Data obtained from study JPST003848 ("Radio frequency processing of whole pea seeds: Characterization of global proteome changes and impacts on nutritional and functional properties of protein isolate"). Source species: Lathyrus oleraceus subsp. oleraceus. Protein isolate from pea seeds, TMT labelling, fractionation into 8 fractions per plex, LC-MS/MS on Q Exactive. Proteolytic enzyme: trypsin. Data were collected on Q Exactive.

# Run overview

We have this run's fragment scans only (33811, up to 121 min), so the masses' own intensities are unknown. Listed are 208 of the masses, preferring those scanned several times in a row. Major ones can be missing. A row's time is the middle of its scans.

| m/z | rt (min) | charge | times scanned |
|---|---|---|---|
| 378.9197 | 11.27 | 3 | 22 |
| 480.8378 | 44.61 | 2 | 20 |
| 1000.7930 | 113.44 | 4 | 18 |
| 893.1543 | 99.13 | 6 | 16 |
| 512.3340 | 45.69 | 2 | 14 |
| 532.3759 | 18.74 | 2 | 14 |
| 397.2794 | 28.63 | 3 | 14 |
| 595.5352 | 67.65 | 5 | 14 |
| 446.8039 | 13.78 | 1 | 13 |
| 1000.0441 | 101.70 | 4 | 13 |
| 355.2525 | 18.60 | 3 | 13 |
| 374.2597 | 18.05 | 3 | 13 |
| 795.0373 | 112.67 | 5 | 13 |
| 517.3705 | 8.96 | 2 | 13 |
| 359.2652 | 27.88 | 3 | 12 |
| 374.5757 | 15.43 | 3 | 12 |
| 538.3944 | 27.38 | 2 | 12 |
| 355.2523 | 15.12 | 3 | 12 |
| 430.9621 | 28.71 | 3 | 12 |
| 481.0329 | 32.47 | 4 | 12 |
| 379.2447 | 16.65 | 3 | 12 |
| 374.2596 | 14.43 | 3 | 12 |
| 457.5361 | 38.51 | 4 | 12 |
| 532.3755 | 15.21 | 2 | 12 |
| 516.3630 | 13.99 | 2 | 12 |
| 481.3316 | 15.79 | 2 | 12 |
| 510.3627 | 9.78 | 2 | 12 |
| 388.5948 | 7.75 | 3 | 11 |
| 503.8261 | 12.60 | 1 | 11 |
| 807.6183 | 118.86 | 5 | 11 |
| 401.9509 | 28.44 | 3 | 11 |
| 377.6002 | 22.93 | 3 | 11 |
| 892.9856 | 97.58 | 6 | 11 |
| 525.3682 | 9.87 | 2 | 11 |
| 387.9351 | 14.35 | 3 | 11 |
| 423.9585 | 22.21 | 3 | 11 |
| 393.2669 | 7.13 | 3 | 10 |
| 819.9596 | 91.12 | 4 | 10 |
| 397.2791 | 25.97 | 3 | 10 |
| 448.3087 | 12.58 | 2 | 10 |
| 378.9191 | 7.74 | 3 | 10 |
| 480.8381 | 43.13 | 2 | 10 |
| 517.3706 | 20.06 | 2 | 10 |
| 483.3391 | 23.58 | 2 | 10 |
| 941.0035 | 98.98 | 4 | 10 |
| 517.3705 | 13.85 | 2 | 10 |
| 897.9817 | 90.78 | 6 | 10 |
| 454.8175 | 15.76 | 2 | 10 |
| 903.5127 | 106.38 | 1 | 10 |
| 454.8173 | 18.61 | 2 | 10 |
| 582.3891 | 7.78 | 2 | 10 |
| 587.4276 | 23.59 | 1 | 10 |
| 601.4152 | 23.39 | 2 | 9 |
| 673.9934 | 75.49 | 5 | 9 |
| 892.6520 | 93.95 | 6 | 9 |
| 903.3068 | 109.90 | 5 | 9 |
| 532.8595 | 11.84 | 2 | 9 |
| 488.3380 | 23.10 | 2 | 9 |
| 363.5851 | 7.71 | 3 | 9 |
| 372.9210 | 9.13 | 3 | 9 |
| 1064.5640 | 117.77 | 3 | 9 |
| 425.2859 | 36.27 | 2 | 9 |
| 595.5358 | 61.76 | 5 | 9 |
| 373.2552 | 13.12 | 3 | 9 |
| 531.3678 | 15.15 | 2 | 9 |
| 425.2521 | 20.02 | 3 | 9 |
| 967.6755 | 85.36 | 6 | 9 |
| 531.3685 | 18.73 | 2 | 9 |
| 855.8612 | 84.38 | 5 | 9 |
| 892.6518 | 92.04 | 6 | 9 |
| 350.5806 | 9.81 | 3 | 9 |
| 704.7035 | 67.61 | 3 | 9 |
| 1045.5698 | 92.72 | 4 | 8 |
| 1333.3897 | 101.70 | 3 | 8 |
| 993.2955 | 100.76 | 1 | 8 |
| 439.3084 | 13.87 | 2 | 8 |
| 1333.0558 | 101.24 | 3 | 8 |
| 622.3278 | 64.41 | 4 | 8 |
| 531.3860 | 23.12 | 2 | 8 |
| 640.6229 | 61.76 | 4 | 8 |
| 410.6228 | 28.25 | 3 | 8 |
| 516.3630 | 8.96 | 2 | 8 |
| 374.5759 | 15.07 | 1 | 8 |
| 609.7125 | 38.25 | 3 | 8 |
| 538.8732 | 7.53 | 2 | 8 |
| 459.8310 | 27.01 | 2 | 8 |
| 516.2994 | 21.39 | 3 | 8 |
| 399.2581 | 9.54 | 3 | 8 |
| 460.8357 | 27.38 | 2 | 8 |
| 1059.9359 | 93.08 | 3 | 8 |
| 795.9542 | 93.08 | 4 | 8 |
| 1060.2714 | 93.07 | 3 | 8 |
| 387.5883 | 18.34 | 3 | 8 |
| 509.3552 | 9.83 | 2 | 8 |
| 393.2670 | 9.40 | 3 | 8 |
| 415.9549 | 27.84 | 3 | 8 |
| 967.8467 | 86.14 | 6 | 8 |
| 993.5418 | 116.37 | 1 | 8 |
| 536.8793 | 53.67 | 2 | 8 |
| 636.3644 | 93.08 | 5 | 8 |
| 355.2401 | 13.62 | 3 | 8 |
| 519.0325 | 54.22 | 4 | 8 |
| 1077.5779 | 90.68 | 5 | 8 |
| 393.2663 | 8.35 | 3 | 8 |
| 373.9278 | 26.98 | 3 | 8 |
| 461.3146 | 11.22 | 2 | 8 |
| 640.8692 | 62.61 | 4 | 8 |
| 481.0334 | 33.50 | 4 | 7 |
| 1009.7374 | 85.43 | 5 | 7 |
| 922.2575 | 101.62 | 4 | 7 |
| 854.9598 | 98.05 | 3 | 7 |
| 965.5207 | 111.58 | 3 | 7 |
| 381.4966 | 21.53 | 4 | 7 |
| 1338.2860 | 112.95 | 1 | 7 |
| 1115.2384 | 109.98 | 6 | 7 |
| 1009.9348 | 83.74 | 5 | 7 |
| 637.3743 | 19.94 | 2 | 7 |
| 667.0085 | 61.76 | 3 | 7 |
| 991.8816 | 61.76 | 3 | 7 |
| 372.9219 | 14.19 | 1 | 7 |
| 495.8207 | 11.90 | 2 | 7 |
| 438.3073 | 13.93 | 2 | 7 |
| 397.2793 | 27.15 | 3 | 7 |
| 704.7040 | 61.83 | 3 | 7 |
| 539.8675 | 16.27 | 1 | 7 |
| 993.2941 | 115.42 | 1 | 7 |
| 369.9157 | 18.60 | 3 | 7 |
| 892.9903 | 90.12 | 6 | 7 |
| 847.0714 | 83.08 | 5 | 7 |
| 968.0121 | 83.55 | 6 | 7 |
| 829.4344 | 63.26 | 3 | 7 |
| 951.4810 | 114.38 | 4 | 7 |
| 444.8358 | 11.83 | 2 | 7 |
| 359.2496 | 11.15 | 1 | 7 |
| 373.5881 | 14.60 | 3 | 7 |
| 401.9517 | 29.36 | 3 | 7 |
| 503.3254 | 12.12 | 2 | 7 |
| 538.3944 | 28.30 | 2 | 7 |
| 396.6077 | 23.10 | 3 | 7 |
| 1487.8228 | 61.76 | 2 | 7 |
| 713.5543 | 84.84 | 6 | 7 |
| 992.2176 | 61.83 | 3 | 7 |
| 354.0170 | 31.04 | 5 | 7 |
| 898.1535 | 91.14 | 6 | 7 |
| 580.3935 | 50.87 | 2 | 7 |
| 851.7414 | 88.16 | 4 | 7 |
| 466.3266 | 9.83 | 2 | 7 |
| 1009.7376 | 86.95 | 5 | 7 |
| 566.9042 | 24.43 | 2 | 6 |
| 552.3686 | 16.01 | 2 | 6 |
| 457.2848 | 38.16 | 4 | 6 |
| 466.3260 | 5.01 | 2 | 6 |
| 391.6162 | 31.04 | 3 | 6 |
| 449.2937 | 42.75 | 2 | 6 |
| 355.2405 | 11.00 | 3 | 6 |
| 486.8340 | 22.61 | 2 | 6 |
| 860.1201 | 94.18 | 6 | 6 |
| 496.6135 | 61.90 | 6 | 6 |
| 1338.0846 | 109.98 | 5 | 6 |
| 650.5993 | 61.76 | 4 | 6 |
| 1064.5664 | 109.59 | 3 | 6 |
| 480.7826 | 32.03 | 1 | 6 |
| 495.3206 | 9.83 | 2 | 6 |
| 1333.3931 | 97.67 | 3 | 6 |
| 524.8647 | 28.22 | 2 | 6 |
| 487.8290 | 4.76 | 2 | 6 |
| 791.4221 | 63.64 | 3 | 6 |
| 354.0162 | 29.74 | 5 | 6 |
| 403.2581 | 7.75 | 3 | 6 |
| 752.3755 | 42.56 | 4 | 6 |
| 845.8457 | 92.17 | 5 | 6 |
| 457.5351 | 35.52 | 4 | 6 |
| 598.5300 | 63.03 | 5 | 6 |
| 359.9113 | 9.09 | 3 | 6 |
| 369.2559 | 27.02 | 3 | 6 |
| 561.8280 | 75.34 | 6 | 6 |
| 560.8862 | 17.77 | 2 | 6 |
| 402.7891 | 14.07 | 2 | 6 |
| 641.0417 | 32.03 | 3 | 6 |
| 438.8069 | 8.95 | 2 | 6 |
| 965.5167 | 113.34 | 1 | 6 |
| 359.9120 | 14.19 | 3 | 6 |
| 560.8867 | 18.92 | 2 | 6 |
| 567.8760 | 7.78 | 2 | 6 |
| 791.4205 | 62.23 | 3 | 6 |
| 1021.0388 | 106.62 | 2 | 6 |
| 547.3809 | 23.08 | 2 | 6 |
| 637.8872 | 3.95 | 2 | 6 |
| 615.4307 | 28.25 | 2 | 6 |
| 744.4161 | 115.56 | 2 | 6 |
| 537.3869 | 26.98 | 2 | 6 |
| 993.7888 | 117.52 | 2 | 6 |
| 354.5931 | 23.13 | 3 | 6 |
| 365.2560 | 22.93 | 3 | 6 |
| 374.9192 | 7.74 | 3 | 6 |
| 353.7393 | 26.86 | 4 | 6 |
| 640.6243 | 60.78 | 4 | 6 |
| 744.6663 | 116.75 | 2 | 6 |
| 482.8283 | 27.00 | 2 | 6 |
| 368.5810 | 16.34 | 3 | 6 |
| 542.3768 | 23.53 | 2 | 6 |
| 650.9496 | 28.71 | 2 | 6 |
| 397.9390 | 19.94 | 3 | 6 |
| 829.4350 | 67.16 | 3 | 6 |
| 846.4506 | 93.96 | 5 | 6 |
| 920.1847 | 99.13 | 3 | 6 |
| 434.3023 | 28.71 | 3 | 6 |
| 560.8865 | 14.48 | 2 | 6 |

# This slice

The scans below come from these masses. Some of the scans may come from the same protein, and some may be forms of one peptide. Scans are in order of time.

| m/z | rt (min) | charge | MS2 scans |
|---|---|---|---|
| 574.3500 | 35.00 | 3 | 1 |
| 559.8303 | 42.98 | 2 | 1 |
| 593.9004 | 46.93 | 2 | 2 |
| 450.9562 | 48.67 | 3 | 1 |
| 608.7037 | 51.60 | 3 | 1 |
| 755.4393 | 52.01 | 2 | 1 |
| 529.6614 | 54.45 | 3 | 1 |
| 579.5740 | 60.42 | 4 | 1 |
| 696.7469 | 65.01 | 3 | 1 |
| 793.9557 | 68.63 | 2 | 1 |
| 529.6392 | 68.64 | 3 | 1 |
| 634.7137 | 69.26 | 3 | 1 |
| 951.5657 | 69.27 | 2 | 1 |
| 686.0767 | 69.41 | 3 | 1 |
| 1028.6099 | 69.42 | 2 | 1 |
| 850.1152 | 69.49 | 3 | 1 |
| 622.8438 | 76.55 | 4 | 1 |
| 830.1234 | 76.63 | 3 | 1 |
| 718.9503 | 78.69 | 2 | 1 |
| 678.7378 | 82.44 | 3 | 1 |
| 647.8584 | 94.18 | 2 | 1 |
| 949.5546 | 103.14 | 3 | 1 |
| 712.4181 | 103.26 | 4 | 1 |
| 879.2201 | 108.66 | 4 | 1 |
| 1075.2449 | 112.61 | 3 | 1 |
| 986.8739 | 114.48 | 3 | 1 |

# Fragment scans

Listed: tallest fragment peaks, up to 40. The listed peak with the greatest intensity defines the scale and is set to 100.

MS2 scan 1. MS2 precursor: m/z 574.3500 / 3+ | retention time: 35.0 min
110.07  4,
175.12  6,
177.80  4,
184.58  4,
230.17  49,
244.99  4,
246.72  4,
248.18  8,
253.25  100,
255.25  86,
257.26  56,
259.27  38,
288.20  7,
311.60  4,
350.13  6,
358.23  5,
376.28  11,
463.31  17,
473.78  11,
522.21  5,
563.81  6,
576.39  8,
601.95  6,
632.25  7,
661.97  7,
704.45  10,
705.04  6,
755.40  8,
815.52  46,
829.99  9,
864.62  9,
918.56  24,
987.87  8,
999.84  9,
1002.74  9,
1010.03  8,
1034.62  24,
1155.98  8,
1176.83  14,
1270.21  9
Peak annotations: 376.28 [y(1) +K(+229.16)]; 463.31 [y(2) +S]; 576.39 [y(3) +I]; 704.45 [y(4) +Q]; 815.52 [b(4)]; 473.78 [b(5) 2+ +M]; 230.17 [intact tag]
What it could be:
  (+229.16)-K(+229.16)GGNMAQISK(+229.16), probability 0.99

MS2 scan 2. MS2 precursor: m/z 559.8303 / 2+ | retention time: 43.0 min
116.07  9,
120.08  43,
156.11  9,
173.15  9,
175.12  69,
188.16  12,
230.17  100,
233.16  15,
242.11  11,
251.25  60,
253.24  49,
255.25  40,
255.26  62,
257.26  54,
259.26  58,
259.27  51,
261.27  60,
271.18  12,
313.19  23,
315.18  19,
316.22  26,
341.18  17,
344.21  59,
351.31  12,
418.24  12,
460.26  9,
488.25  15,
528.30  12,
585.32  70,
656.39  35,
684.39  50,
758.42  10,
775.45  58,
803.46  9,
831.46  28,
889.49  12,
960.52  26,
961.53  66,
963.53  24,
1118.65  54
Peak annotations: 175.12 [y(1) +R]; 775.45 [y(7)]; 344.21 [b(1) +(+229.16)-N]; 528.30 [b(3) +PS]; 585.32 [b(4) +G]; 684.39 [b(5) +V]; 831.46 [b(6) +F]; 271.18 [y(2)-NH3]; 418.24 [y(3)-NH3]; 758.42 [y(7)-NH3]; 316.22 [a(1)]; 656.39 [a(5)]; 803.46 [a(6)]; 1118.65 [parent]; 242.11 [internal PSG]; 341.18 [internal PSGV]; 488.25 [internal PSGVF]; 120.08 [imm F]; 230.17 [intact tag]
What it could be:
  (+229.16)-NPSGVFLR, probability 0.99

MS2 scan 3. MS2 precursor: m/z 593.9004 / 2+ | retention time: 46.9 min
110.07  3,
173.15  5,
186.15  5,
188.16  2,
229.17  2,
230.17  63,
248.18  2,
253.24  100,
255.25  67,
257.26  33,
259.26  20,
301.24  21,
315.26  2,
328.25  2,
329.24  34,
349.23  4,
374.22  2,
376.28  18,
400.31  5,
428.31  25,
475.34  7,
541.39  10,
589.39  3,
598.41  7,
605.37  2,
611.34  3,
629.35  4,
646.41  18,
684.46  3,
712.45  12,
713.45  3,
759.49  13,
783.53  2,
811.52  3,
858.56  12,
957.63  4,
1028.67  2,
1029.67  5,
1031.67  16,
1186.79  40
Peak annotations: 376.28 [y(1) +K(+229.16)]; 475.34 [y(2) +V]; 589.39 [y(3) +N]; 646.41 [y(4) +G]; 759.49 [y(5) +L]; 858.56 [y(6) +V]; 329.24 [b(1) +(+229.16)-V]; 428.31 [b(2) +V]; 541.39 [b(3) +L]; 598.41 [b(4) +G]; 712.45 [b(5) +N]; 811.52 [b(6) +V]; 301.24 [a(1)]; 400.31 [a(2)]; 684.46 [a(5)]; 783.53 [a(6)]; 1186.79 [parent]; 230.17 [intact tag]
What it could be:
  (+229.16)-VVLGNVK(+229.16), probability 0.99

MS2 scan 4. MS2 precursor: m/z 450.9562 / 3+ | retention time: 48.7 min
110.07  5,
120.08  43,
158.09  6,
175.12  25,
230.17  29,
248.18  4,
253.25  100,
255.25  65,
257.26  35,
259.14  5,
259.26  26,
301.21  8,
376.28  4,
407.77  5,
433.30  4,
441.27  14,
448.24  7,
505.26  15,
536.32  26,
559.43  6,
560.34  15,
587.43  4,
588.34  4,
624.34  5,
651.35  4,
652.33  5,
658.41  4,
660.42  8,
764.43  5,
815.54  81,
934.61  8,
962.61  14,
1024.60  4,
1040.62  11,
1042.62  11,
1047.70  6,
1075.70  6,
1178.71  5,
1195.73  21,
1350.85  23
Peak annotations: 175.12 [y(1) +R]; 536.32 [y(4) +FLT]; 651.35 [y(5) +D]; 764.43 [y(6) +L]; 587.43 [b(1) +(+229.16)-K(+229.16)]; 815.54 [b(3) +LD]; 962.61 [b(4) +F]; 1075.70 [b(5) +L]; 158.09 [y(1)-NH3]; 259.14 [y(2)-NH3]; 559.43 [a(1)]; 934.61 [a(4)]; 1047.70 [a(5)]; 1350.85 [parent]; 120.08 [imm F]; 230.17 [intact tag]
What it could be:
  (+229.16)-K(+229.16)LDFLTR, probability 0.99

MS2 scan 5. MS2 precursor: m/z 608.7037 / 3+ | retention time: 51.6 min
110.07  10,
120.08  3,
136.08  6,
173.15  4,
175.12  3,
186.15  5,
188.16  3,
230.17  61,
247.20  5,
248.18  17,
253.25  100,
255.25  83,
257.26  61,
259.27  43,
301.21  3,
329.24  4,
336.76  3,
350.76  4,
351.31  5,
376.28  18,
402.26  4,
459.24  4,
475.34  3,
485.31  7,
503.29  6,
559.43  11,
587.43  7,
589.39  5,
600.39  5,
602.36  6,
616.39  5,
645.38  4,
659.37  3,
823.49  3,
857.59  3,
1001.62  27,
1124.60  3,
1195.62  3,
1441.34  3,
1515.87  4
Peak annotations: 376.28 [y(1) +K(+229.16)]; 475.34 [y(2) +V]; 589.39 [y(3) +N]; 823.49 [y(5) +AY]; 1124.60 [y(7) +WD]; 587.43 [b(1) +(+229.16)-K(+229.16)]; 350.76 [b(2) 2+ +I]; 1001.62 [b(4) +WD]; 559.43 [a(1)]; 136.08 [imm Y]; 230.17 [intact tag]
What it could be:
  (+229.16)-K(+229.16)IWDAYNVK(+229.16), probability 0.99

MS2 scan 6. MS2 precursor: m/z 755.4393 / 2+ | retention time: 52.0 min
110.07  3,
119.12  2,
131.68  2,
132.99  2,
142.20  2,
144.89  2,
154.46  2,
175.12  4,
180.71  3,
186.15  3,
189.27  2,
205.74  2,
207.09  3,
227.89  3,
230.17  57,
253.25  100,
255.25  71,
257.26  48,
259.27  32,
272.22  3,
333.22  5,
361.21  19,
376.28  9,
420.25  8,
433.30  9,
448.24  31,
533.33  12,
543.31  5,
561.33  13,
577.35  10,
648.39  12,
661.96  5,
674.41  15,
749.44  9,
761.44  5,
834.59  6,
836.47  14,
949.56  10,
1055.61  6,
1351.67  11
Peak annotations: 376.28 [y(1) +K(+229.16)]; 433.30 [y(2) +G]; 577.35 [y(4) +GS]; 648.39 [y(5) +A]; 749.44 [y(6) +T]; 836.47 [y(7) +S]; 949.56 [y(8) +L]; 361.21 [b(1) +(+229.16)-M]; 448.24 [b(2) +S]; 561.33 [b(3) +I]; 674.41 [b(4) +L]; 761.44 [b(5) +S]; 543.31 [b(3)-H2O]; 333.22 [a(1)]; 420.25 [a(2)]; 533.33 [a(3)]; 230.17 [intact tag]
What it could be:
  (+229.16)-MSILSTAGSGK(+229.16), probability 0.99

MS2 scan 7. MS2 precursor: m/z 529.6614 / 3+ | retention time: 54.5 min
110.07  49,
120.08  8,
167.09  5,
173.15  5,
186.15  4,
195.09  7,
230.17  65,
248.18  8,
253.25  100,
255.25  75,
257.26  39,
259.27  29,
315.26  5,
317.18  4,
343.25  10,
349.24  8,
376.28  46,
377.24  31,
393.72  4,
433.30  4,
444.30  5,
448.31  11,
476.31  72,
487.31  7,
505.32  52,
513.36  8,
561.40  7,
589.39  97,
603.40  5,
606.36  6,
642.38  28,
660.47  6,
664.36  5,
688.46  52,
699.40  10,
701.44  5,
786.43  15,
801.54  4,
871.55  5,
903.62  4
Peak annotations: 376.28 [y(1) +K(+229.16)]; 505.32 [y(2) +E]; 642.38 [y(3) +H]; 699.40 [y(4) +G]; 786.43 [y(5) +S]; 393.72 [y(5) 2+]; 377.24 [b(1) +(+229.16)-F]; 476.31 [b(2) +V]; 589.39 [b(3) +L]; 688.46 [b(4) +V]; 801.54 [b(5) +I]; 606.36 [b(9) 2+]; 487.31 [y(2)-H2O]; 349.24 [a(1)]; 448.31 [a(2)]; 561.40 [a(3)]; 660.47 [a(4)]; 167.09 [internal GH-CO]; 195.09 [internal GH]; 110.07 [imm H]; 120.08 [imm F]; 230.17 [intact tag]
What it could be:
  (+229.16)-FVLVISGHEK(+229.16), probability 0.99

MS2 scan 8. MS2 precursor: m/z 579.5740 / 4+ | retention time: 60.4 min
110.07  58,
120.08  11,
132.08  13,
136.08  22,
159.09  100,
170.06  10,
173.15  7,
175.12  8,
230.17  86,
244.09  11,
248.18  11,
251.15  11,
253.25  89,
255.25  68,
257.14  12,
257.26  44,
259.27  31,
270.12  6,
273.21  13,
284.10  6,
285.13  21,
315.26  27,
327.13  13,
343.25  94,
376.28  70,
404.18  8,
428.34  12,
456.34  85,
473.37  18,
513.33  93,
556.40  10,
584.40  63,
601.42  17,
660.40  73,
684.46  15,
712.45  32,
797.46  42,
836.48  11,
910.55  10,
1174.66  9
Peak annotations: 376.28 [y(1) +K(+229.16)]; 513.33 [y(2) +H]; 660.40 [y(3) +F]; 797.46 [y(4) +H]; 910.55 [y(5) +L]; 1174.66 [y(7) +TY]; 343.25 [b(1) +(+229.16)-L]; 456.34 [b(2) +I]; 584.40 [b(3) +Q]; 712.45 [b(4) +Q]; 315.26 [a(1)]; 428.34 [a(2)]; 556.40 [a(3)]; 684.46 [a(4)]; 244.09 [internal NE]; 251.15 [internal LH]; 257.14 [internal HF-CO]; 285.13 [internal HF]; 110.07 [imm H]; 120.08 [imm F]; 136.08 [imm Y]; 159.09 [imm W]; 230.17 [intact tag]
What it could be:
  (+229.16)-LIQQWNETYLHFHK(+229.16), probability 0.99

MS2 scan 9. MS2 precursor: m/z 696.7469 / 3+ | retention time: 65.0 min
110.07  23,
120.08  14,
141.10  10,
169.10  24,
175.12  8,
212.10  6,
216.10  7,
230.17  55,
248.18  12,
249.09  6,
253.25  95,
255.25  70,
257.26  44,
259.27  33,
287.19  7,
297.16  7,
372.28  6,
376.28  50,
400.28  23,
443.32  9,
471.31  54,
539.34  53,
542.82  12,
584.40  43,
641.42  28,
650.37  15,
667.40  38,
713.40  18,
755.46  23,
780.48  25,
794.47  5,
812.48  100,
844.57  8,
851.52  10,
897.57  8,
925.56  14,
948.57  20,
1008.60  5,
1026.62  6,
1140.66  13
Peak annotations: 376.28 [y(1) +K(+229.16)]; 539.34 [y(2) +Y]; 667.40 [y(3) +Q]; 780.48 [y(4) +I]; 851.52 [y(5) +A]; 948.57 [y(6) +P]; 287.19 [b(1) +(+229.16)-G]; 400.28 [b(2) +L]; 471.31 [b(3) +A]; 584.40 [b(4) +I]; 641.42 [b(5) +G]; 755.46 [b(6) +N]; 812.48 [b(7) +G]; 925.56 [b(8) +L]; 1026.62 [b(9) +T]; 1140.66 [b(10) +N]; 650.37 [y(3)-NH3]; 794.47 [b(7)-H2O]; 1008.60 [b(9)-H2O]; 372.28 [a(2)]; 443.32 [a(3)]; 897.57 [a(8)]; 141.10 [internal PA-CO]; 169.10 [internal PA]; 212.10 [internal NP]; 216.10 [internal TN]; 230.17 [intact tag]
What it could be:
  (+229.16)-GLAIGNGLTNPAIQYK(+229.16), probability 0.99

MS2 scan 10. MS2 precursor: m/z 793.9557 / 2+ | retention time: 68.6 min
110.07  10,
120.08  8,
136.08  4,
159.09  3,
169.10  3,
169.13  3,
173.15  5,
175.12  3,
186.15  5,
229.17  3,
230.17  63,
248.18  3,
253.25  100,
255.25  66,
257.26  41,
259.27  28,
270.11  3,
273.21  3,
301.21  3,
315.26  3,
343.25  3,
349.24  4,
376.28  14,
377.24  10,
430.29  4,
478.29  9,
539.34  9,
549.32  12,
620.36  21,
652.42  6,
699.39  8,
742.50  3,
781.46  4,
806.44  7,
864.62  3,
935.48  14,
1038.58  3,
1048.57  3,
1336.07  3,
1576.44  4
Peak annotations: 376.28 [y(1) +K(+229.16)]; 539.34 [y(2) +Y]; 652.42 [y(3) +L]; 781.46 [y(4) +E]; 1038.58 [y(6) +AW]; 377.24 [b(1) +(+229.16)-F]; 478.29 [b(2) +T]; 549.32 [b(3) +A]; 620.36 [b(4) +A]; 806.44 [b(5) +W]; 935.48 [b(6) +E]; 1048.57 [b(7) +L]; 349.24 [a(1)]; 120.08 [imm F]; 136.08 [imm Y]; 159.09 [imm W]; 230.17 [intact tag]
What it could be:
  (+229.16)-FTAAWELYK(+229.16), probability 0.99

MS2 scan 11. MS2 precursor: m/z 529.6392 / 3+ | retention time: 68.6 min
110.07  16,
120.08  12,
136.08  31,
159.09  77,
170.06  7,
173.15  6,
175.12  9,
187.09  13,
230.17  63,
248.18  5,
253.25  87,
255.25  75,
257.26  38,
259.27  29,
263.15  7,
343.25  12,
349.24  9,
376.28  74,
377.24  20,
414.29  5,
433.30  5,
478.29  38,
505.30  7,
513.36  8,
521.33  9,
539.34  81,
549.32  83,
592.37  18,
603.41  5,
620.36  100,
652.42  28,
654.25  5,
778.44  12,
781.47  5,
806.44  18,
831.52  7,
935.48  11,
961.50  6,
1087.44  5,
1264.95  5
The same neutral mass as scan 10, in a different charge state and at about the same time. The peaks in common include that scan's b(3), b(4), b(5), b(6), y(1), y(2), y(3) and y(4).
Peak annotations: 376.28 [y(1) +K(+229.16)]; 539.34 [y(2) +Y]; 652.42 [y(3) +L]; 781.47 [y(4) +E]; 377.24 [b(1) +(+229.16)-F]; 478.29 [b(2) +T]; 549.32 [b(3) +A]; 620.36 [b(4) +A]; 806.44 [b(5) +W]; 935.48 [b(6) +E]; 349.24 [a(1)]; 521.33 [a(3)]; 592.37 [a(4)]; 778.44 [a(5)]; 120.08 [imm F]; 136.08 [imm Y]; 159.09 [imm W]; 230.17 [intact tag]
What it could be:
  (+229.16)-FTAAWELYK(+229.16), probability 0.99

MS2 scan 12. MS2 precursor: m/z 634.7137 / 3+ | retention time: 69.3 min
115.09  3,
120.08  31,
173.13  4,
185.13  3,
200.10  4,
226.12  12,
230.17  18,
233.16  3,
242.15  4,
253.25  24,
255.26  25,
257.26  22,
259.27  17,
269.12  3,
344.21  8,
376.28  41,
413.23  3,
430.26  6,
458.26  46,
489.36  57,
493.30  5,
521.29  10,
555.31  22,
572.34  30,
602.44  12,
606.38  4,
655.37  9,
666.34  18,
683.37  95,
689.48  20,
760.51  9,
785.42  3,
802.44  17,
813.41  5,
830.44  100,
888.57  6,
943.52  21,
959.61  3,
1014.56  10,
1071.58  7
Peak annotations: 376.28 [y(1) +K(+229.16)]; 489.36 [y(2) +L]; 602.44 [y(3) +I]; 689.48 [y(4) +S]; 760.51 [y(5) +A]; 888.57 [y(7) +GA]; 959.61 [y(8) +A]; 344.21 [b(1) +(+229.16)-N]; 458.26 [b(2) +N]; 555.31 [b(3) +P]; 683.37 [b(4) +Q]; 830.44 [b(5) +F]; 943.52 [b(6) +L]; 1014.56 [b(7) +A]; 1071.58 [b(8) +G]; 666.34 [b(4)-NH3]; 813.41 [b(5)-NH3]; 430.26 [a(2)]; 655.37 [a(4)]; 802.44 [a(5)]; 185.13 [internal LA]; 200.10 [internal AGA]; 226.12 [internal PQ]; 242.15 [internal LAG]; 120.08 [imm F]; 230.17 [intact tag]
What it could be:
  (+229.16)-NNPQFLAGAASILK(+229.16), probability 0.99

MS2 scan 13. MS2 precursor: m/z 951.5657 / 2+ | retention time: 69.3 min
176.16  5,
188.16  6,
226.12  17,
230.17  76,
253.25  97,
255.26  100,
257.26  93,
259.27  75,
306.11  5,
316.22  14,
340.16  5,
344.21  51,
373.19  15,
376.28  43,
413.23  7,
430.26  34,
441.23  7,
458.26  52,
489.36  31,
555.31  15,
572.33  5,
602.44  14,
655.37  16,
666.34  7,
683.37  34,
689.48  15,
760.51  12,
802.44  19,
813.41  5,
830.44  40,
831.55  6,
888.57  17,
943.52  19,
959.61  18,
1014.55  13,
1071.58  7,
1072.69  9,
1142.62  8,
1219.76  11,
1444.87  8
The same neutral mass as scan 12, at another charge and at about the same time. Shared peaks include that scan's b(8), y(1), y(2), y(3), y(4), y(5), y(7) and y(8).
Peak annotations: 376.28 [y(1) +K(+229.16)]; 489.36 [y(2) +L]; 602.44 [y(3) +I]; 689.48 [y(4) +S]; 760.51 [y(5) +A]; 831.55 [y(6) +A]; 888.57 [y(7) +G]; 959.61 [y(8) +A]; 1072.69 [y(9) +L]; 1219.76 [y(10) +F]; 1444.87 [y(12) +PQ]; 344.21 [b(1) +(+229.16)-N]; 458.26 [b(2) +N]; 555.31 [b(3) +P]; 683.37 [b(4) +Q]; 830.44 [b(5) +F]; 943.52 [b(6) +L]; 1014.55 [b(7) +A]; 1071.58 [b(8) +G]; 1142.62 [b(9) +A]; 441.23 [b(2)-NH3]; 666.34 [b(4)-NH3]; 813.41 [b(5)-NH3]; 316.22 [a(1)]; 430.26 [a(2)]; 655.37 [a(4)]; 802.44 [a(5)]; 226.12 [internal PQ]; 340.16 [internal NPQ]; 373.19 [internal PQF]; 230.17 [intact tag]
What it could be:
  (+229.16)-NNPQFLAGAASILK(+229.16), probability 0.99

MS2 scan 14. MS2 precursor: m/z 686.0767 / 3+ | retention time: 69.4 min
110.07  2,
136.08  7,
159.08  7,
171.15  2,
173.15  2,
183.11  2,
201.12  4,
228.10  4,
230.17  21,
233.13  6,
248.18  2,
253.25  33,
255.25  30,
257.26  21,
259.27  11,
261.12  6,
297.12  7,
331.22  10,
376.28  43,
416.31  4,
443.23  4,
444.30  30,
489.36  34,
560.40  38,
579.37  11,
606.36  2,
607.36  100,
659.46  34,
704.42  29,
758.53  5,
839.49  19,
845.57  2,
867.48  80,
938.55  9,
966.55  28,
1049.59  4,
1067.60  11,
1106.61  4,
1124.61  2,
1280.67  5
Peak annotations: 376.28 [y(1) +K(+229.16)]; 489.36 [y(2) +I]; 560.40 [y(3) +A]; 659.46 [y(4) +V]; 758.53 [y(5) +V]; 845.57 [y(6) +S]; 331.22 [b(1) +(+229.16)-T]; 444.30 [b(2) +L]; 607.36 [b(3) +Y]; 704.42 [b(4) +P]; 867.48 [b(5) +Y]; 966.55 [b(6) +V]; 1067.60 [b(7) +T]; 1124.61 [b(8) +G]; 1049.59 [b(7)-H2O]; 1106.61 [b(8)-H2O]; 1280.67 [b(10)-H2O]; 416.31 [a(2)]; 579.37 [a(3)]; 839.49 [a(5)]; 938.55 [a(6)]; 159.08 [internal TG]; 183.11 [internal VT-H2O]; 201.12 [internal VT]; 233.13 [internal YP-CO]; 261.12 [internal YP]; 136.08 [imm Y]; 230.17 [intact tag]
What it could be:
  (+229.16)-TLYPYVTGSSVVAIK(+229.16), probability 0.99

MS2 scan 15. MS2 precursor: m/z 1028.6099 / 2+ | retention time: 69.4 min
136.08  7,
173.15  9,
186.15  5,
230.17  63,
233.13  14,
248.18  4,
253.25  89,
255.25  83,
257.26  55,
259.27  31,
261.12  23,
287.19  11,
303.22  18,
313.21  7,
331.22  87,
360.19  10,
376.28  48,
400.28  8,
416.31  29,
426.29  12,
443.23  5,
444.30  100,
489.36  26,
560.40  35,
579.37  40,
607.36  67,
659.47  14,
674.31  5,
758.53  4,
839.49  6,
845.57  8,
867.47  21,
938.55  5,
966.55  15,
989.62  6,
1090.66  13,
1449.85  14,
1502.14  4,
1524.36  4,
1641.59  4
Same neutral mass as scan 14, in a different charge state and at about the same time. Recurring here: that scan's b(5), b(6), y(1), y(2), y(3), y(4), y(5) and y(6).
Peak annotations: 376.28 [y(1) +K(+229.16)]; 489.36 [y(2) +I]; 560.40 [y(3) +A]; 659.47 [y(4) +V]; 758.53 [y(5) +V]; 845.57 [y(6) +S]; 989.62 [y(8) +GS]; 1090.66 [y(9) +T]; 1449.85 [y(12) +PYV]; 331.22 [b(1) +(+229.16)-T]; 444.30 [b(2) +L]; 607.36 [b(3) +Y]; 867.47 [b(5) +PY]; 966.55 [b(6) +V]; 426.29 [b(2)-H2O]; 303.22 [a(1)]; 416.31 [a(2)]; 579.37 [a(3)]; 839.49 [a(5)]; 938.55 [a(6)]; 233.13 [internal YP-CO]; 261.12 [internal YP]; 360.19 [internal PYV]; 136.08 [imm Y]; 230.17 [intact tag]
What it could be:
  (+229.16)-TLYPYVTGSSVVAIK(+229.16), probability 0.99

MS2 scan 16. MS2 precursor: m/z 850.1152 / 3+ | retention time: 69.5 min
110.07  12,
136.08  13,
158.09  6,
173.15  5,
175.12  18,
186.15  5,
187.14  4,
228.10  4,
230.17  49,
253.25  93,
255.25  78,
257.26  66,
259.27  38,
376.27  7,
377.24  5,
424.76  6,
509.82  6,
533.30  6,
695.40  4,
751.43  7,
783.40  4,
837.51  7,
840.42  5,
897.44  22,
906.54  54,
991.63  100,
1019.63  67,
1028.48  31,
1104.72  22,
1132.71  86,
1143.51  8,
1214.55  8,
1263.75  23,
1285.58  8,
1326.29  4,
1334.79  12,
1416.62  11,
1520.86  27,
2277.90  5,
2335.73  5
Peak annotations: 175.12 [y(1) +R]; 533.30 [y(5)]; 783.40 [y(7) +SY]; 840.42 [y(8) +G]; 897.44 [y(9) +G]; 1028.48 [y(10) +M]; 1143.51 [y(11) +D]; 1214.55 [y(12) +A]; 1285.58 [y(13) +A]; 1416.62 [y(14) +M]; 377.24 [b(1) +(+229.16)-F]; 906.54 [b(4) +K(+229.16)DG]; 1019.63 [b(5) +I]; 1132.71 [b(6) +L]; 1263.75 [b(7) +M]; 1334.79 [b(8) +A]; 1520.86 [b(10) +AD]; 158.09 [y(1)-NH3]; 991.63 [a(5)]; 1104.72 [a(6)]; 136.08 [imm Y]; 230.17 [intact tag]
What it could be:
  (+229.16)-FK(+229.16)DGILMAADMGGSYGSTLR, probability 0.99

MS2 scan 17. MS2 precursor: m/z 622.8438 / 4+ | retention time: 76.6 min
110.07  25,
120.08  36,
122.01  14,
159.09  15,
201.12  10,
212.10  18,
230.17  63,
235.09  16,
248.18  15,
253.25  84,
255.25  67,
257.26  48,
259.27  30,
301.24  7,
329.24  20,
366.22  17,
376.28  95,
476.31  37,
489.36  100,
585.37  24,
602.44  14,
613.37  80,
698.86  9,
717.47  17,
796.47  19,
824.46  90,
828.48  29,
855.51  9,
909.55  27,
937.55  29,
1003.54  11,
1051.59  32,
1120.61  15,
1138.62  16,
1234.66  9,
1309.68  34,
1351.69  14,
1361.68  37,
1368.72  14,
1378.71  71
Peak annotations: 376.28 [y(1) +K[+229.1629]]; 489.36 [y(2) +L]; 602.44 [y(3) +I]; 717.47 [y(4) +D]; 329.24 [b(1) +[+229.1629]-V]; 476.31 [b(2) +F]; 613.37 [b(3) +H]; 824.46 [b(5) +PN]; 937.55 [b(6) +I]; 1051.59 [b(7) +N]; 1138.62 [b(8) +S]; 1309.68 [b(10) +NG]; 698.86 [b(11) 2+ +S]; 1120.61 [b(8)-H2O]; 1234.66 [b(9)-H2O]; 1378.71 [b(11)-H2O]; 301.24 [a(1)]; 585.37 [a(3)]; 796.47 [a(5)]; 909.55 [a(6)]; 201.12 [internal SI]; 212.10 [internal PN]; 110.07 [imm H]; 120.08 [imm F]; 230.17 [intact tag]
What it could be:
  [+229.1629]-VFHPNINSNGSIC[+45.9877]LDILK[+229.1629], probability 0.90

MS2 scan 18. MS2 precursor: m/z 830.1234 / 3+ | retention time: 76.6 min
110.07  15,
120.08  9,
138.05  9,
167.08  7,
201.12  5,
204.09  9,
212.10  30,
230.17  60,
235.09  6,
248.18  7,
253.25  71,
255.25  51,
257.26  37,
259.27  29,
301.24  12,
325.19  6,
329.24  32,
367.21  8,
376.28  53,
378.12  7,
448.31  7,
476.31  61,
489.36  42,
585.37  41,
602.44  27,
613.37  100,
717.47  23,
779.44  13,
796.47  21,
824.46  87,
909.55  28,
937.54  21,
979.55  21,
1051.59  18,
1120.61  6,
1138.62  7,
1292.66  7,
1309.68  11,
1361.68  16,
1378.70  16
Same neutral mass as scan 17, at another charge and at about the same time. Shared peaks include scan 17's b(6), b(7), b(8), b(10), y(1), y(2), y(3) and y(4).
Peak annotations: 376.28 [y(1) +K[+229.1629]]; 489.36 [y(2) +L]; 602.44 [y(3) +I]; 717.47 [y(4) +D]; 979.55 [y(6) +C[+45.9877]L]; 329.24 [b(1) +[+229.1629]-V]; 476.31 [b(2) +F]; 613.37 [b(3) +H]; 824.46 [b(5) +PN]; 937.54 [b(6) +I]; 1051.59 [b(7) +N]; 1138.62 [b(8) +S]; 1309.68 [b(10) +NG]; 1120.61 [b(8)-H2O]; 1292.66 [b(10)-NH3]; 1378.70 [b(11)-H2O]; 301.24 [a(1)]; 448.31 [a(2)]; 585.37 [a(3)]; 796.47 [a(5)]; 909.55 [a(6)]; 201.12 [internal SI]; 212.10 [internal PN]; 325.19 [internal PNI]; 378.12 [internal C[+45.9877]LD]; 110.07 [imm H]; 120.08 [imm F]; 230.17 [intact tag]
What it could be:
  [+229.1629]-VFHPNINSNGSIC[+45.9877]LDILK[+229.1629], probability 0.90

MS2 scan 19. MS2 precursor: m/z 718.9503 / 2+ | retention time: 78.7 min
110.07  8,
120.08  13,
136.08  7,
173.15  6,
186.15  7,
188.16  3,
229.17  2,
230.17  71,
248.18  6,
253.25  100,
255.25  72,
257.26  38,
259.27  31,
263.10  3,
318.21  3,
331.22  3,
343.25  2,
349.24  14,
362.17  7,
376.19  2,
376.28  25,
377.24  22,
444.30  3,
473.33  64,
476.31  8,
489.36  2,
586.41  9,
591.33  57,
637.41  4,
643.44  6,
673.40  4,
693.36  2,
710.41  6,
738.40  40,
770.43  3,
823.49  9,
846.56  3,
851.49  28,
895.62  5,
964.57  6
Peak annotations: 376.28 [y(1) +K(+229.16)]; 473.33 [y(2) +P]; 586.41 [y(3) +I]; 846.56 [y(5) +FI]; 377.24 [b(1) +(+229.16)-F]; 476.31 [b(2) +V]; 591.33 [b(3) +D]; 738.40 [b(4) +F]; 851.49 [b(5) +I]; 964.57 [b(6) +I]; 349.24 [a(1)]; 710.41 [a(4)]; 823.49 [a(5)]; 263.10 [internal DF]; 362.17 [internal VDF]; 376.19 [internal DFI]; 120.08 [imm F]; 230.17 [intact tag]
What it could be:
  (+229.16)-FVDFIIPK(+229.16), probability 0.99

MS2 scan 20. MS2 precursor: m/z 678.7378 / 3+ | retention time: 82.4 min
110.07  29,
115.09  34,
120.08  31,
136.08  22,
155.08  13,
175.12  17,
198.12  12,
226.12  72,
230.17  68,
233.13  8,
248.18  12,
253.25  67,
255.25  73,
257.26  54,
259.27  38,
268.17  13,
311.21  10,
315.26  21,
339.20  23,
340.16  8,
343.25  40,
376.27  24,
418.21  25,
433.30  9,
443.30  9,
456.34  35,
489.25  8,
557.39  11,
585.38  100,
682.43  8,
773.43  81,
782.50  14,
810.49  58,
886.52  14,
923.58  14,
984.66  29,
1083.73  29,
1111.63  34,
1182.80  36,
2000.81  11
Peak annotations: 175.12 [y(1) +R]; 773.43 [y(7)]; 886.52 [y(8) +L]; 1111.63 [y(10) +PQ]; 343.25 [b(1) +(+229.16)-L]; 456.34 [b(2) +L]; 585.38 [b(3) +E]; 682.43 [b(4) +P]; 810.49 [b(5) +Q]; 923.58 [b(6) +L]; 418.21 [y(3)-NH3]; 489.25 [y(4)-NH3]; 315.26 [a(1)]; 557.39 [a(3)]; 782.50 [a(5)]; 155.08 [internal PG]; 198.12 [internal PQ-CO]; 226.12 [internal PQ]; 268.17 [internal LPG]; 339.20 [internal PQL]; 136.08 [imm Y]; 230.17 [intact tag]
What it could be:
  (+229.16)-LLEPQLPQLPGIAPYR, probability 0.99

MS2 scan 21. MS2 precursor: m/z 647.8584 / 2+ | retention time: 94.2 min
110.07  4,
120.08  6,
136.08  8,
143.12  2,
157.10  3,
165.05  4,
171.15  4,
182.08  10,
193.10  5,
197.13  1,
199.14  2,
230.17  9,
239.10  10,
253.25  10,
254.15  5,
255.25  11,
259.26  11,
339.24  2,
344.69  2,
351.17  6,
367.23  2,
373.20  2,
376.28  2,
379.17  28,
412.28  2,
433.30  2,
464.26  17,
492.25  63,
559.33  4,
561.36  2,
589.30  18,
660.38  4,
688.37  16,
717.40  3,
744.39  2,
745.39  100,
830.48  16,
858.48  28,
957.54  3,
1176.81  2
Peak annotations: 182.08 [y(1) +Y]; 239.10 [y(2) +G]; 379.17 [b(1) +[+229.1629]-C[+45.9877]]; 492.25 [b(2) +I]; 589.30 [b(3) +P]; 688.37 [b(4) +V]; 745.39 [b(5) +G]; 858.48 [b(6) +L]; 957.54 [b(7) +V]; 351.17 [a(1)]; 464.26 [a(2)]; 660.38 [a(4)]; 717.40 [a(5)]; 830.48 [a(6)]; 157.10 [internal VG]; 171.15 [internal VV-CO]; 197.13 [internal PV]; 199.14 [internal VV]; 254.15 [internal PVG]; 367.23 [internal IPVG]; 136.08 [imm Y]; 230.17 [intact tag]
What it could be:
  [+229.1629]-C[+45.9877]IPVGLVVGY, probability 0.90

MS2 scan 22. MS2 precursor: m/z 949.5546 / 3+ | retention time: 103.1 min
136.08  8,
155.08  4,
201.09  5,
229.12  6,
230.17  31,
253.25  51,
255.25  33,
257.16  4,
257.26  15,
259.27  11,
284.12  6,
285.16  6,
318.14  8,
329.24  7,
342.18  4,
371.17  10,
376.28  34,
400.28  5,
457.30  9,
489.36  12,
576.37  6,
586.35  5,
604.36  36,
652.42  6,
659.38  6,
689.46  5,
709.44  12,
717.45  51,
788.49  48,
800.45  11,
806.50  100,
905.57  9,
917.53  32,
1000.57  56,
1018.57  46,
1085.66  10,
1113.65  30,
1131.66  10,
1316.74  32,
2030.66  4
Peak annotations: 376.28 [y(1) +K(+229.16)]; 489.36 [y(2) +L]; 652.42 [y(3) +Y]; 709.44 [y(4) +G]; 806.50 [y(5) +P]; 905.57 [y(6) +V]; 329.24 [b(1) +(+229.16)-V]; 400.28 [b(2) +A]; 457.30 [b(3) +G]; 604.36 [b(4) +F]; 717.45 [b(5) +I]; 788.49 [b(6) +A]; 917.53 [b(7) +E]; 1018.57 [b(8) +T]; 1131.66 [b(9) +I]; 1316.74 [b(11) +QG]; 586.35 [b(4)-H2O]; 1000.57 [b(8)-H2O]; 1113.65 [b(9)-H2O]; 576.37 [a(4)]; 689.46 [a(5)]; 155.08 [internal PG]; 201.09 [internal AE]; 229.12 [internal VE]; 285.16 [internal QGV]; 318.14 [internal PGY]; 342.18 [internal QGVG]; 136.08 [imm Y]; 230.17 [intact tag]
What it could be:
  (+229.16)-VAGFIAETIQGVGGAVELVPGYLK(+229.16), probability 0.99

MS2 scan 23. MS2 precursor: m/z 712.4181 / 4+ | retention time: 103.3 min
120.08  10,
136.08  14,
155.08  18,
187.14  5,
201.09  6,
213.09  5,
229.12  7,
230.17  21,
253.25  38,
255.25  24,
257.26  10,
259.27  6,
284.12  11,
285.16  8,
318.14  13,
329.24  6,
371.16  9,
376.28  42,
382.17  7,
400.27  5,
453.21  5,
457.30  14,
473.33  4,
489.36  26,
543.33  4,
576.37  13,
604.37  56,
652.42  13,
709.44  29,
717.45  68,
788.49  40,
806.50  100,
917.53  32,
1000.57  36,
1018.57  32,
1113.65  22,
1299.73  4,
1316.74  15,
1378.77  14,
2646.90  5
Same neutral mass as scan 22, in a different charge state and at about the same time. Shared peaks include scan 22's b(7), b(8), b(11), y(1), y(2), y(3), y(4) and y(5).
Peak annotations: 376.28 [y(1) +K(+229.16)]; 489.36 [y(2) +L]; 652.42 [y(3) +Y]; 709.44 [y(4) +G]; 806.50 [y(5) +P]; 329.24 [b(1) +(+229.16)-V]; 400.27 [b(2) +A]; 457.30 [b(3) +G]; 604.37 [b(4) +F]; 717.45 [b(5) +I]; 788.49 [b(6) +A]; 917.53 [b(7) +E]; 1018.57 [b(8) +T]; 1316.74 [b(11) +IQG]; 1000.57 [b(8)-H2O]; 1113.65 [b(9)-H2O]; 576.37 [a(4)]; 155.08 [internal PG]; 201.09 [internal AE]; 229.12 [internal VE]; 285.16 [internal QGV]; 318.14 [internal PGY]; 120.08 [imm F]; 136.08 [imm Y]; 230.17 [intact tag]
What it could be:
  (+229.16)-VAGFIAETIQGVGGAVELVPGYLK(+229.16), probability 0.99

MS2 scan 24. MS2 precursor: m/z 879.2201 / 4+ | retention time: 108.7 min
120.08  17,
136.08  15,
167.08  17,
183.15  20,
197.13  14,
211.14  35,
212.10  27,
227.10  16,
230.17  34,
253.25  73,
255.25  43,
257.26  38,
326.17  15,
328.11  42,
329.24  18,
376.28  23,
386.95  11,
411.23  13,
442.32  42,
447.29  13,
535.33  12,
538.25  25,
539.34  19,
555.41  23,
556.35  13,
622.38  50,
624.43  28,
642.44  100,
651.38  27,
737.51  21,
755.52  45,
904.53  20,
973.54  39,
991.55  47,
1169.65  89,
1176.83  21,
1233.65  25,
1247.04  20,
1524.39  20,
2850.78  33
Peak annotations: 376.28 [y(1) +K[+229.1629]]; 539.34 [y(2) +Y]; 1233.65 [y(8)]; 329.24 [b(1) +[+229.1629]-V]; 442.32 [b(2) +L]; 555.41 [b(3) +L]; 642.44 [b(4) +S]; 755.52 [b(5) +I]; 904.53 [b(6) +C[+45.9877]]; 991.55 [b(7) +S]; 622.38 [y(3)-CH4SO]; 1169.65 [y(8)-CH4SO]; 624.43 [b(4)-H2O]; 737.51 [b(5)-H2O]; 973.54 [b(7)-H2O]; 326.17 [internal DPL]; 328.11 [internal PDD]; 411.23 [internal PEIA]; 538.25 [internal PDDPL]; 136.08 [imm Y]; 230.17 [intact tag]
What it could be:
  [+229.1629]-VLLSIC[+45.9877]SLLTDPNPDDPLVPEIAHM[+15.9949]YK[+229.1629], probability 0.90

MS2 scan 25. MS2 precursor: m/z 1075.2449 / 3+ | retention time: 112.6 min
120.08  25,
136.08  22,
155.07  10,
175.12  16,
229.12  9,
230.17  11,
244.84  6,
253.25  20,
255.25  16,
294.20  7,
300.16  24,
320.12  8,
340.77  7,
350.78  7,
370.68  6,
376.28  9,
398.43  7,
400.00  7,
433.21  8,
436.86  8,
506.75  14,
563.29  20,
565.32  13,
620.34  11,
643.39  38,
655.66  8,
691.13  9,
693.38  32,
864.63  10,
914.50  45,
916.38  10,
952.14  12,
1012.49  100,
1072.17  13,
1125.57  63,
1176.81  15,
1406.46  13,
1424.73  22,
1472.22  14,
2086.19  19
Peak annotations: 175.12 [y(1) +R]; 643.39 [y(6)]; 914.50 [y(9) +GVD]; 565.32 [b(3) +(+229.16)-FTS]; 693.38 [b(4) +Q]; 1012.49 [b(7) +FGD]; 1125.57 [b(8) +L]; 1424.73 [b(11) +IAD]; 229.12 [internal DL]; 300.16 [internal IAD]; 320.12 [internal FGD]; 433.21 [internal FGDL]; 120.08 [imm F]; 230.17 [intact tag]
What it could be:
  (+229.16)-FTSQFGDLIADLAIDATTTVGVDIGQGLR, probability 0.90

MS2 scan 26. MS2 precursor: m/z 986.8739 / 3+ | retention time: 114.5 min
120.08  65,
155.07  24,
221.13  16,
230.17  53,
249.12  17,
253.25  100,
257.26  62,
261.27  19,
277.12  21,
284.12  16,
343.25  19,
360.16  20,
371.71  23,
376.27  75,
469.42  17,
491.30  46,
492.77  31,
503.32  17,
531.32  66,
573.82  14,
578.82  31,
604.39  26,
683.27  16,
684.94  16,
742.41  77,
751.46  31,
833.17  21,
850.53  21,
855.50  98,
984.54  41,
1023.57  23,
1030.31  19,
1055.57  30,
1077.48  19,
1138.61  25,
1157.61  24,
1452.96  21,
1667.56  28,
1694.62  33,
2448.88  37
Peak annotations: 376.27 [y(1) +K(+229.16)]; 491.30 [y(2) +D]; 604.39 [y(3) +L]; 751.46 [y(4) +F]; 850.53 [y(5) +V]; 343.25 [b(1) +(+229.16)-I]; 531.32 [b(3) +GM]; 742.41 [b(5) +PN]; 855.50 [b(6) +L]; 984.54 [b(7) +E]; 1055.57 [b(8) +A]; 1157.61 [y(18)-NH3 2+]; 1138.61 [b(9)-H2O]; 503.32 [a(3)]; 221.13 [internal TF-CO]; 249.12 [internal TF]; 277.12 [internal FE]; 120.08 [imm F]; 230.17 [intact tag]
What it could be:
  (+229.16)-IGMPNLEATFETLVDTFVFLDK(+229.16), probability 0.99

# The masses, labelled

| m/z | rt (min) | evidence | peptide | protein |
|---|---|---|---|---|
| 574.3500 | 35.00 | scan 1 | (+229.16)-K(+229.16)GGNMAQISK(+229.16) | phosphoenolpyruvate carboxylase (A0A9D4WDV9) |
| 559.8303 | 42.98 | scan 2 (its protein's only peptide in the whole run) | (+229.16)-NPSGVFLR | Albumin-1 A (P62926) (rests on one peptide) |
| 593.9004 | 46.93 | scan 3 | (+229.16)-VVLGNVK(+229.16) | phosphoenolpyruvate carboxylase (A0A9D4WDV9) |
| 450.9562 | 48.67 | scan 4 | (+229.16)-K(+229.16)LDFLTR | phosphoenolpyruvate carboxylase (A0A9D4WDV9) |
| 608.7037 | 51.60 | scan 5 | (+229.16)-K(+229.16)IWDAYNVK(+229.16) | T-complex protein 1 subunit gamma (A0A9D5BJK4) |
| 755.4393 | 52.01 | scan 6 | (+229.16)-MSILSTAGSGK(+229.16) | Alpha-1,4 glucan phosphorylase (A0A9D4WW19) |
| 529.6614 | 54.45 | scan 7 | (+229.16)-FVLVISGHEK(+229.16) | phosphoenolpyruvate carboxylase (A0A9D4WDV9) |
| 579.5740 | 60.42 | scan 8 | (+229.16)-LIQQWNETYLHFHK(+229.16) | Alpha-1,4 glucan phosphorylase (A0A9D4WW19) |
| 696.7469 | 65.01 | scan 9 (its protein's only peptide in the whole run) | (+229.16)-GLAIGNGLTNPAIQYK(+229.16) | Serine carboxypeptidase-like (Q41005) (rests on one peptide) |
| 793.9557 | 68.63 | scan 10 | (+229.16)-FTAAWELYK(+229.16) | phosphoenolpyruvate carboxylase (A0A9D4WDV9) |
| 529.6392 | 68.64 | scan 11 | (+229.16)-FTAAWELYK(+229.16) | phosphoenolpyruvate carboxylase (A0A9D4WDV9) |
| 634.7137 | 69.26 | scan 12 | (+229.16)-NNPQFLAGAASILK(+229.16) | Cupin type-1 domain-containing protein (A0A9D4VX01) |
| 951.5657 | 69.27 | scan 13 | (+229.16)-NNPQFLAGAASILK(+229.16) | Cupin type-1 domain-containing protein (A0A9D4VX01) |
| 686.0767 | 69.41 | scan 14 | (+229.16)-TLYPYVTGSSVVAIK(+229.16) | Proteasome subunit beta (A0A9D4YML7) |
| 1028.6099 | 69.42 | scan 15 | (+229.16)-TLYPYVTGSSVVAIK(+229.16) | Proteasome subunit beta (A0A9D4YML7) |
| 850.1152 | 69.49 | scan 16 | (+229.16)-FK(+229.16)DGILMAADMGGSYGSTLR | Proteasome subunit beta (A0A9D4YML7) |
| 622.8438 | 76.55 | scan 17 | [+229.1629]-VFHPNINSNGSIC[+45.9877]LDILK[+229.1629] | Ubiquitin-conjugating enzyme E2 28 (A0A9D5AI16) |
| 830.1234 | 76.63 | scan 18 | [+229.1629]-VFHPNINSNGSIC[+45.9877]LDILK[+229.1629] | Ubiquitin-conjugating enzyme E2 28 (A0A9D5AI16) |
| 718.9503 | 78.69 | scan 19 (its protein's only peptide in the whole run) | (+229.16)-FVDFIIPK(+229.16) | HVA22-like protein (A0A9D4WKT4) (rests on one peptide) |
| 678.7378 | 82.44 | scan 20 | (+229.16)-LLEPQLPQLPGIAPYR | phosphoenolpyruvate carboxylase (A0A9D4WDV9) |
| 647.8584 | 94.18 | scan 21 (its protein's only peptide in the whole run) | [+229.1629]-C[+45.9877]IPVGLVVGY | Albumin-1 A (P62926) (rests on one peptide) |
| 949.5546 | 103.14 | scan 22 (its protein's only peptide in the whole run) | (+229.16)-VAGFIAETIQGVGGAVELVPGYLK(+229.16) | alanine--glyoxylate transaminase (A0A9D4VJC9) (rests on one peptide) |
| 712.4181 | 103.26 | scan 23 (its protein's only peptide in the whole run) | (+229.16)-VAGFIAETIQGVGGAVELVPGYLK(+229.16) | alanine--glyoxylate transaminase (A0A9D4VJC9) (rests on one peptide) |
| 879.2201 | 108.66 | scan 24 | [+229.1629]-VLLSIC[+45.9877]SLLTDPNPDDPLVPEIAHM[+15.9949]YK[+229.1629] | Ubiquitin-conjugating enzyme E2 28 (A0A9D5AI16) |
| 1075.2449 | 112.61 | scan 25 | (+229.16)-FTSQFGDLIADLAIDATTTVGVDIGQGLR | T-complex protein 1 subunit gamma (A0A9D5BJK4) |
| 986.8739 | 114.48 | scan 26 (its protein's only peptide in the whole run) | (+229.16)-IGMPNLEATFETLVDTFVFLDK(+229.16) | Calcium-binding protein cml21 (A0A9D4XH71) (rests on one peptide) |

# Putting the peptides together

- Scans 1, 3, 4, 7, 10, 11 and 20: 6 peptides of phosphoenolpyruvate carboxylase (KIW84_064879, A0A9D4WDV9). These scans cover residues 110-119, 443-465, 572-578, 712-720 and 970-979 of its 1040 residues.
- Scans 2 and 21: 2 peptides of Albumin-1 A (P62926). These scans cover residues 48-57 and 60-67 of its 130 residues.
- Scans 5 and 25: 2 peptides of T-complex protein 1 subunit gamma (KIW84_013250, A0A9D5BJK4). These scans cover residues 244-272 and 576-584 of its 637 residues.
- Scans 6 and 8: 2 peptides of Alpha-1,4 glucan phosphorylase (KIW84_054599, A0A9D4WW19). These scans cover residues 69-82 and 809-819 of its 842 residues.
- Scans 14, 15 and 16: 2 peptides of Proteasome subunit beta (KIW84_010986, A0A9D4YML7). These scans cover residues 10-44 of its 232 residues.
- Scans 17, 18 and 24: 2 peptides of Ubiquitin-conjugating enzyme E2 28 (KIW84_054218, A0A9D5AI16). These scans cover residues 149-166 and 178-204 of its 224 residues.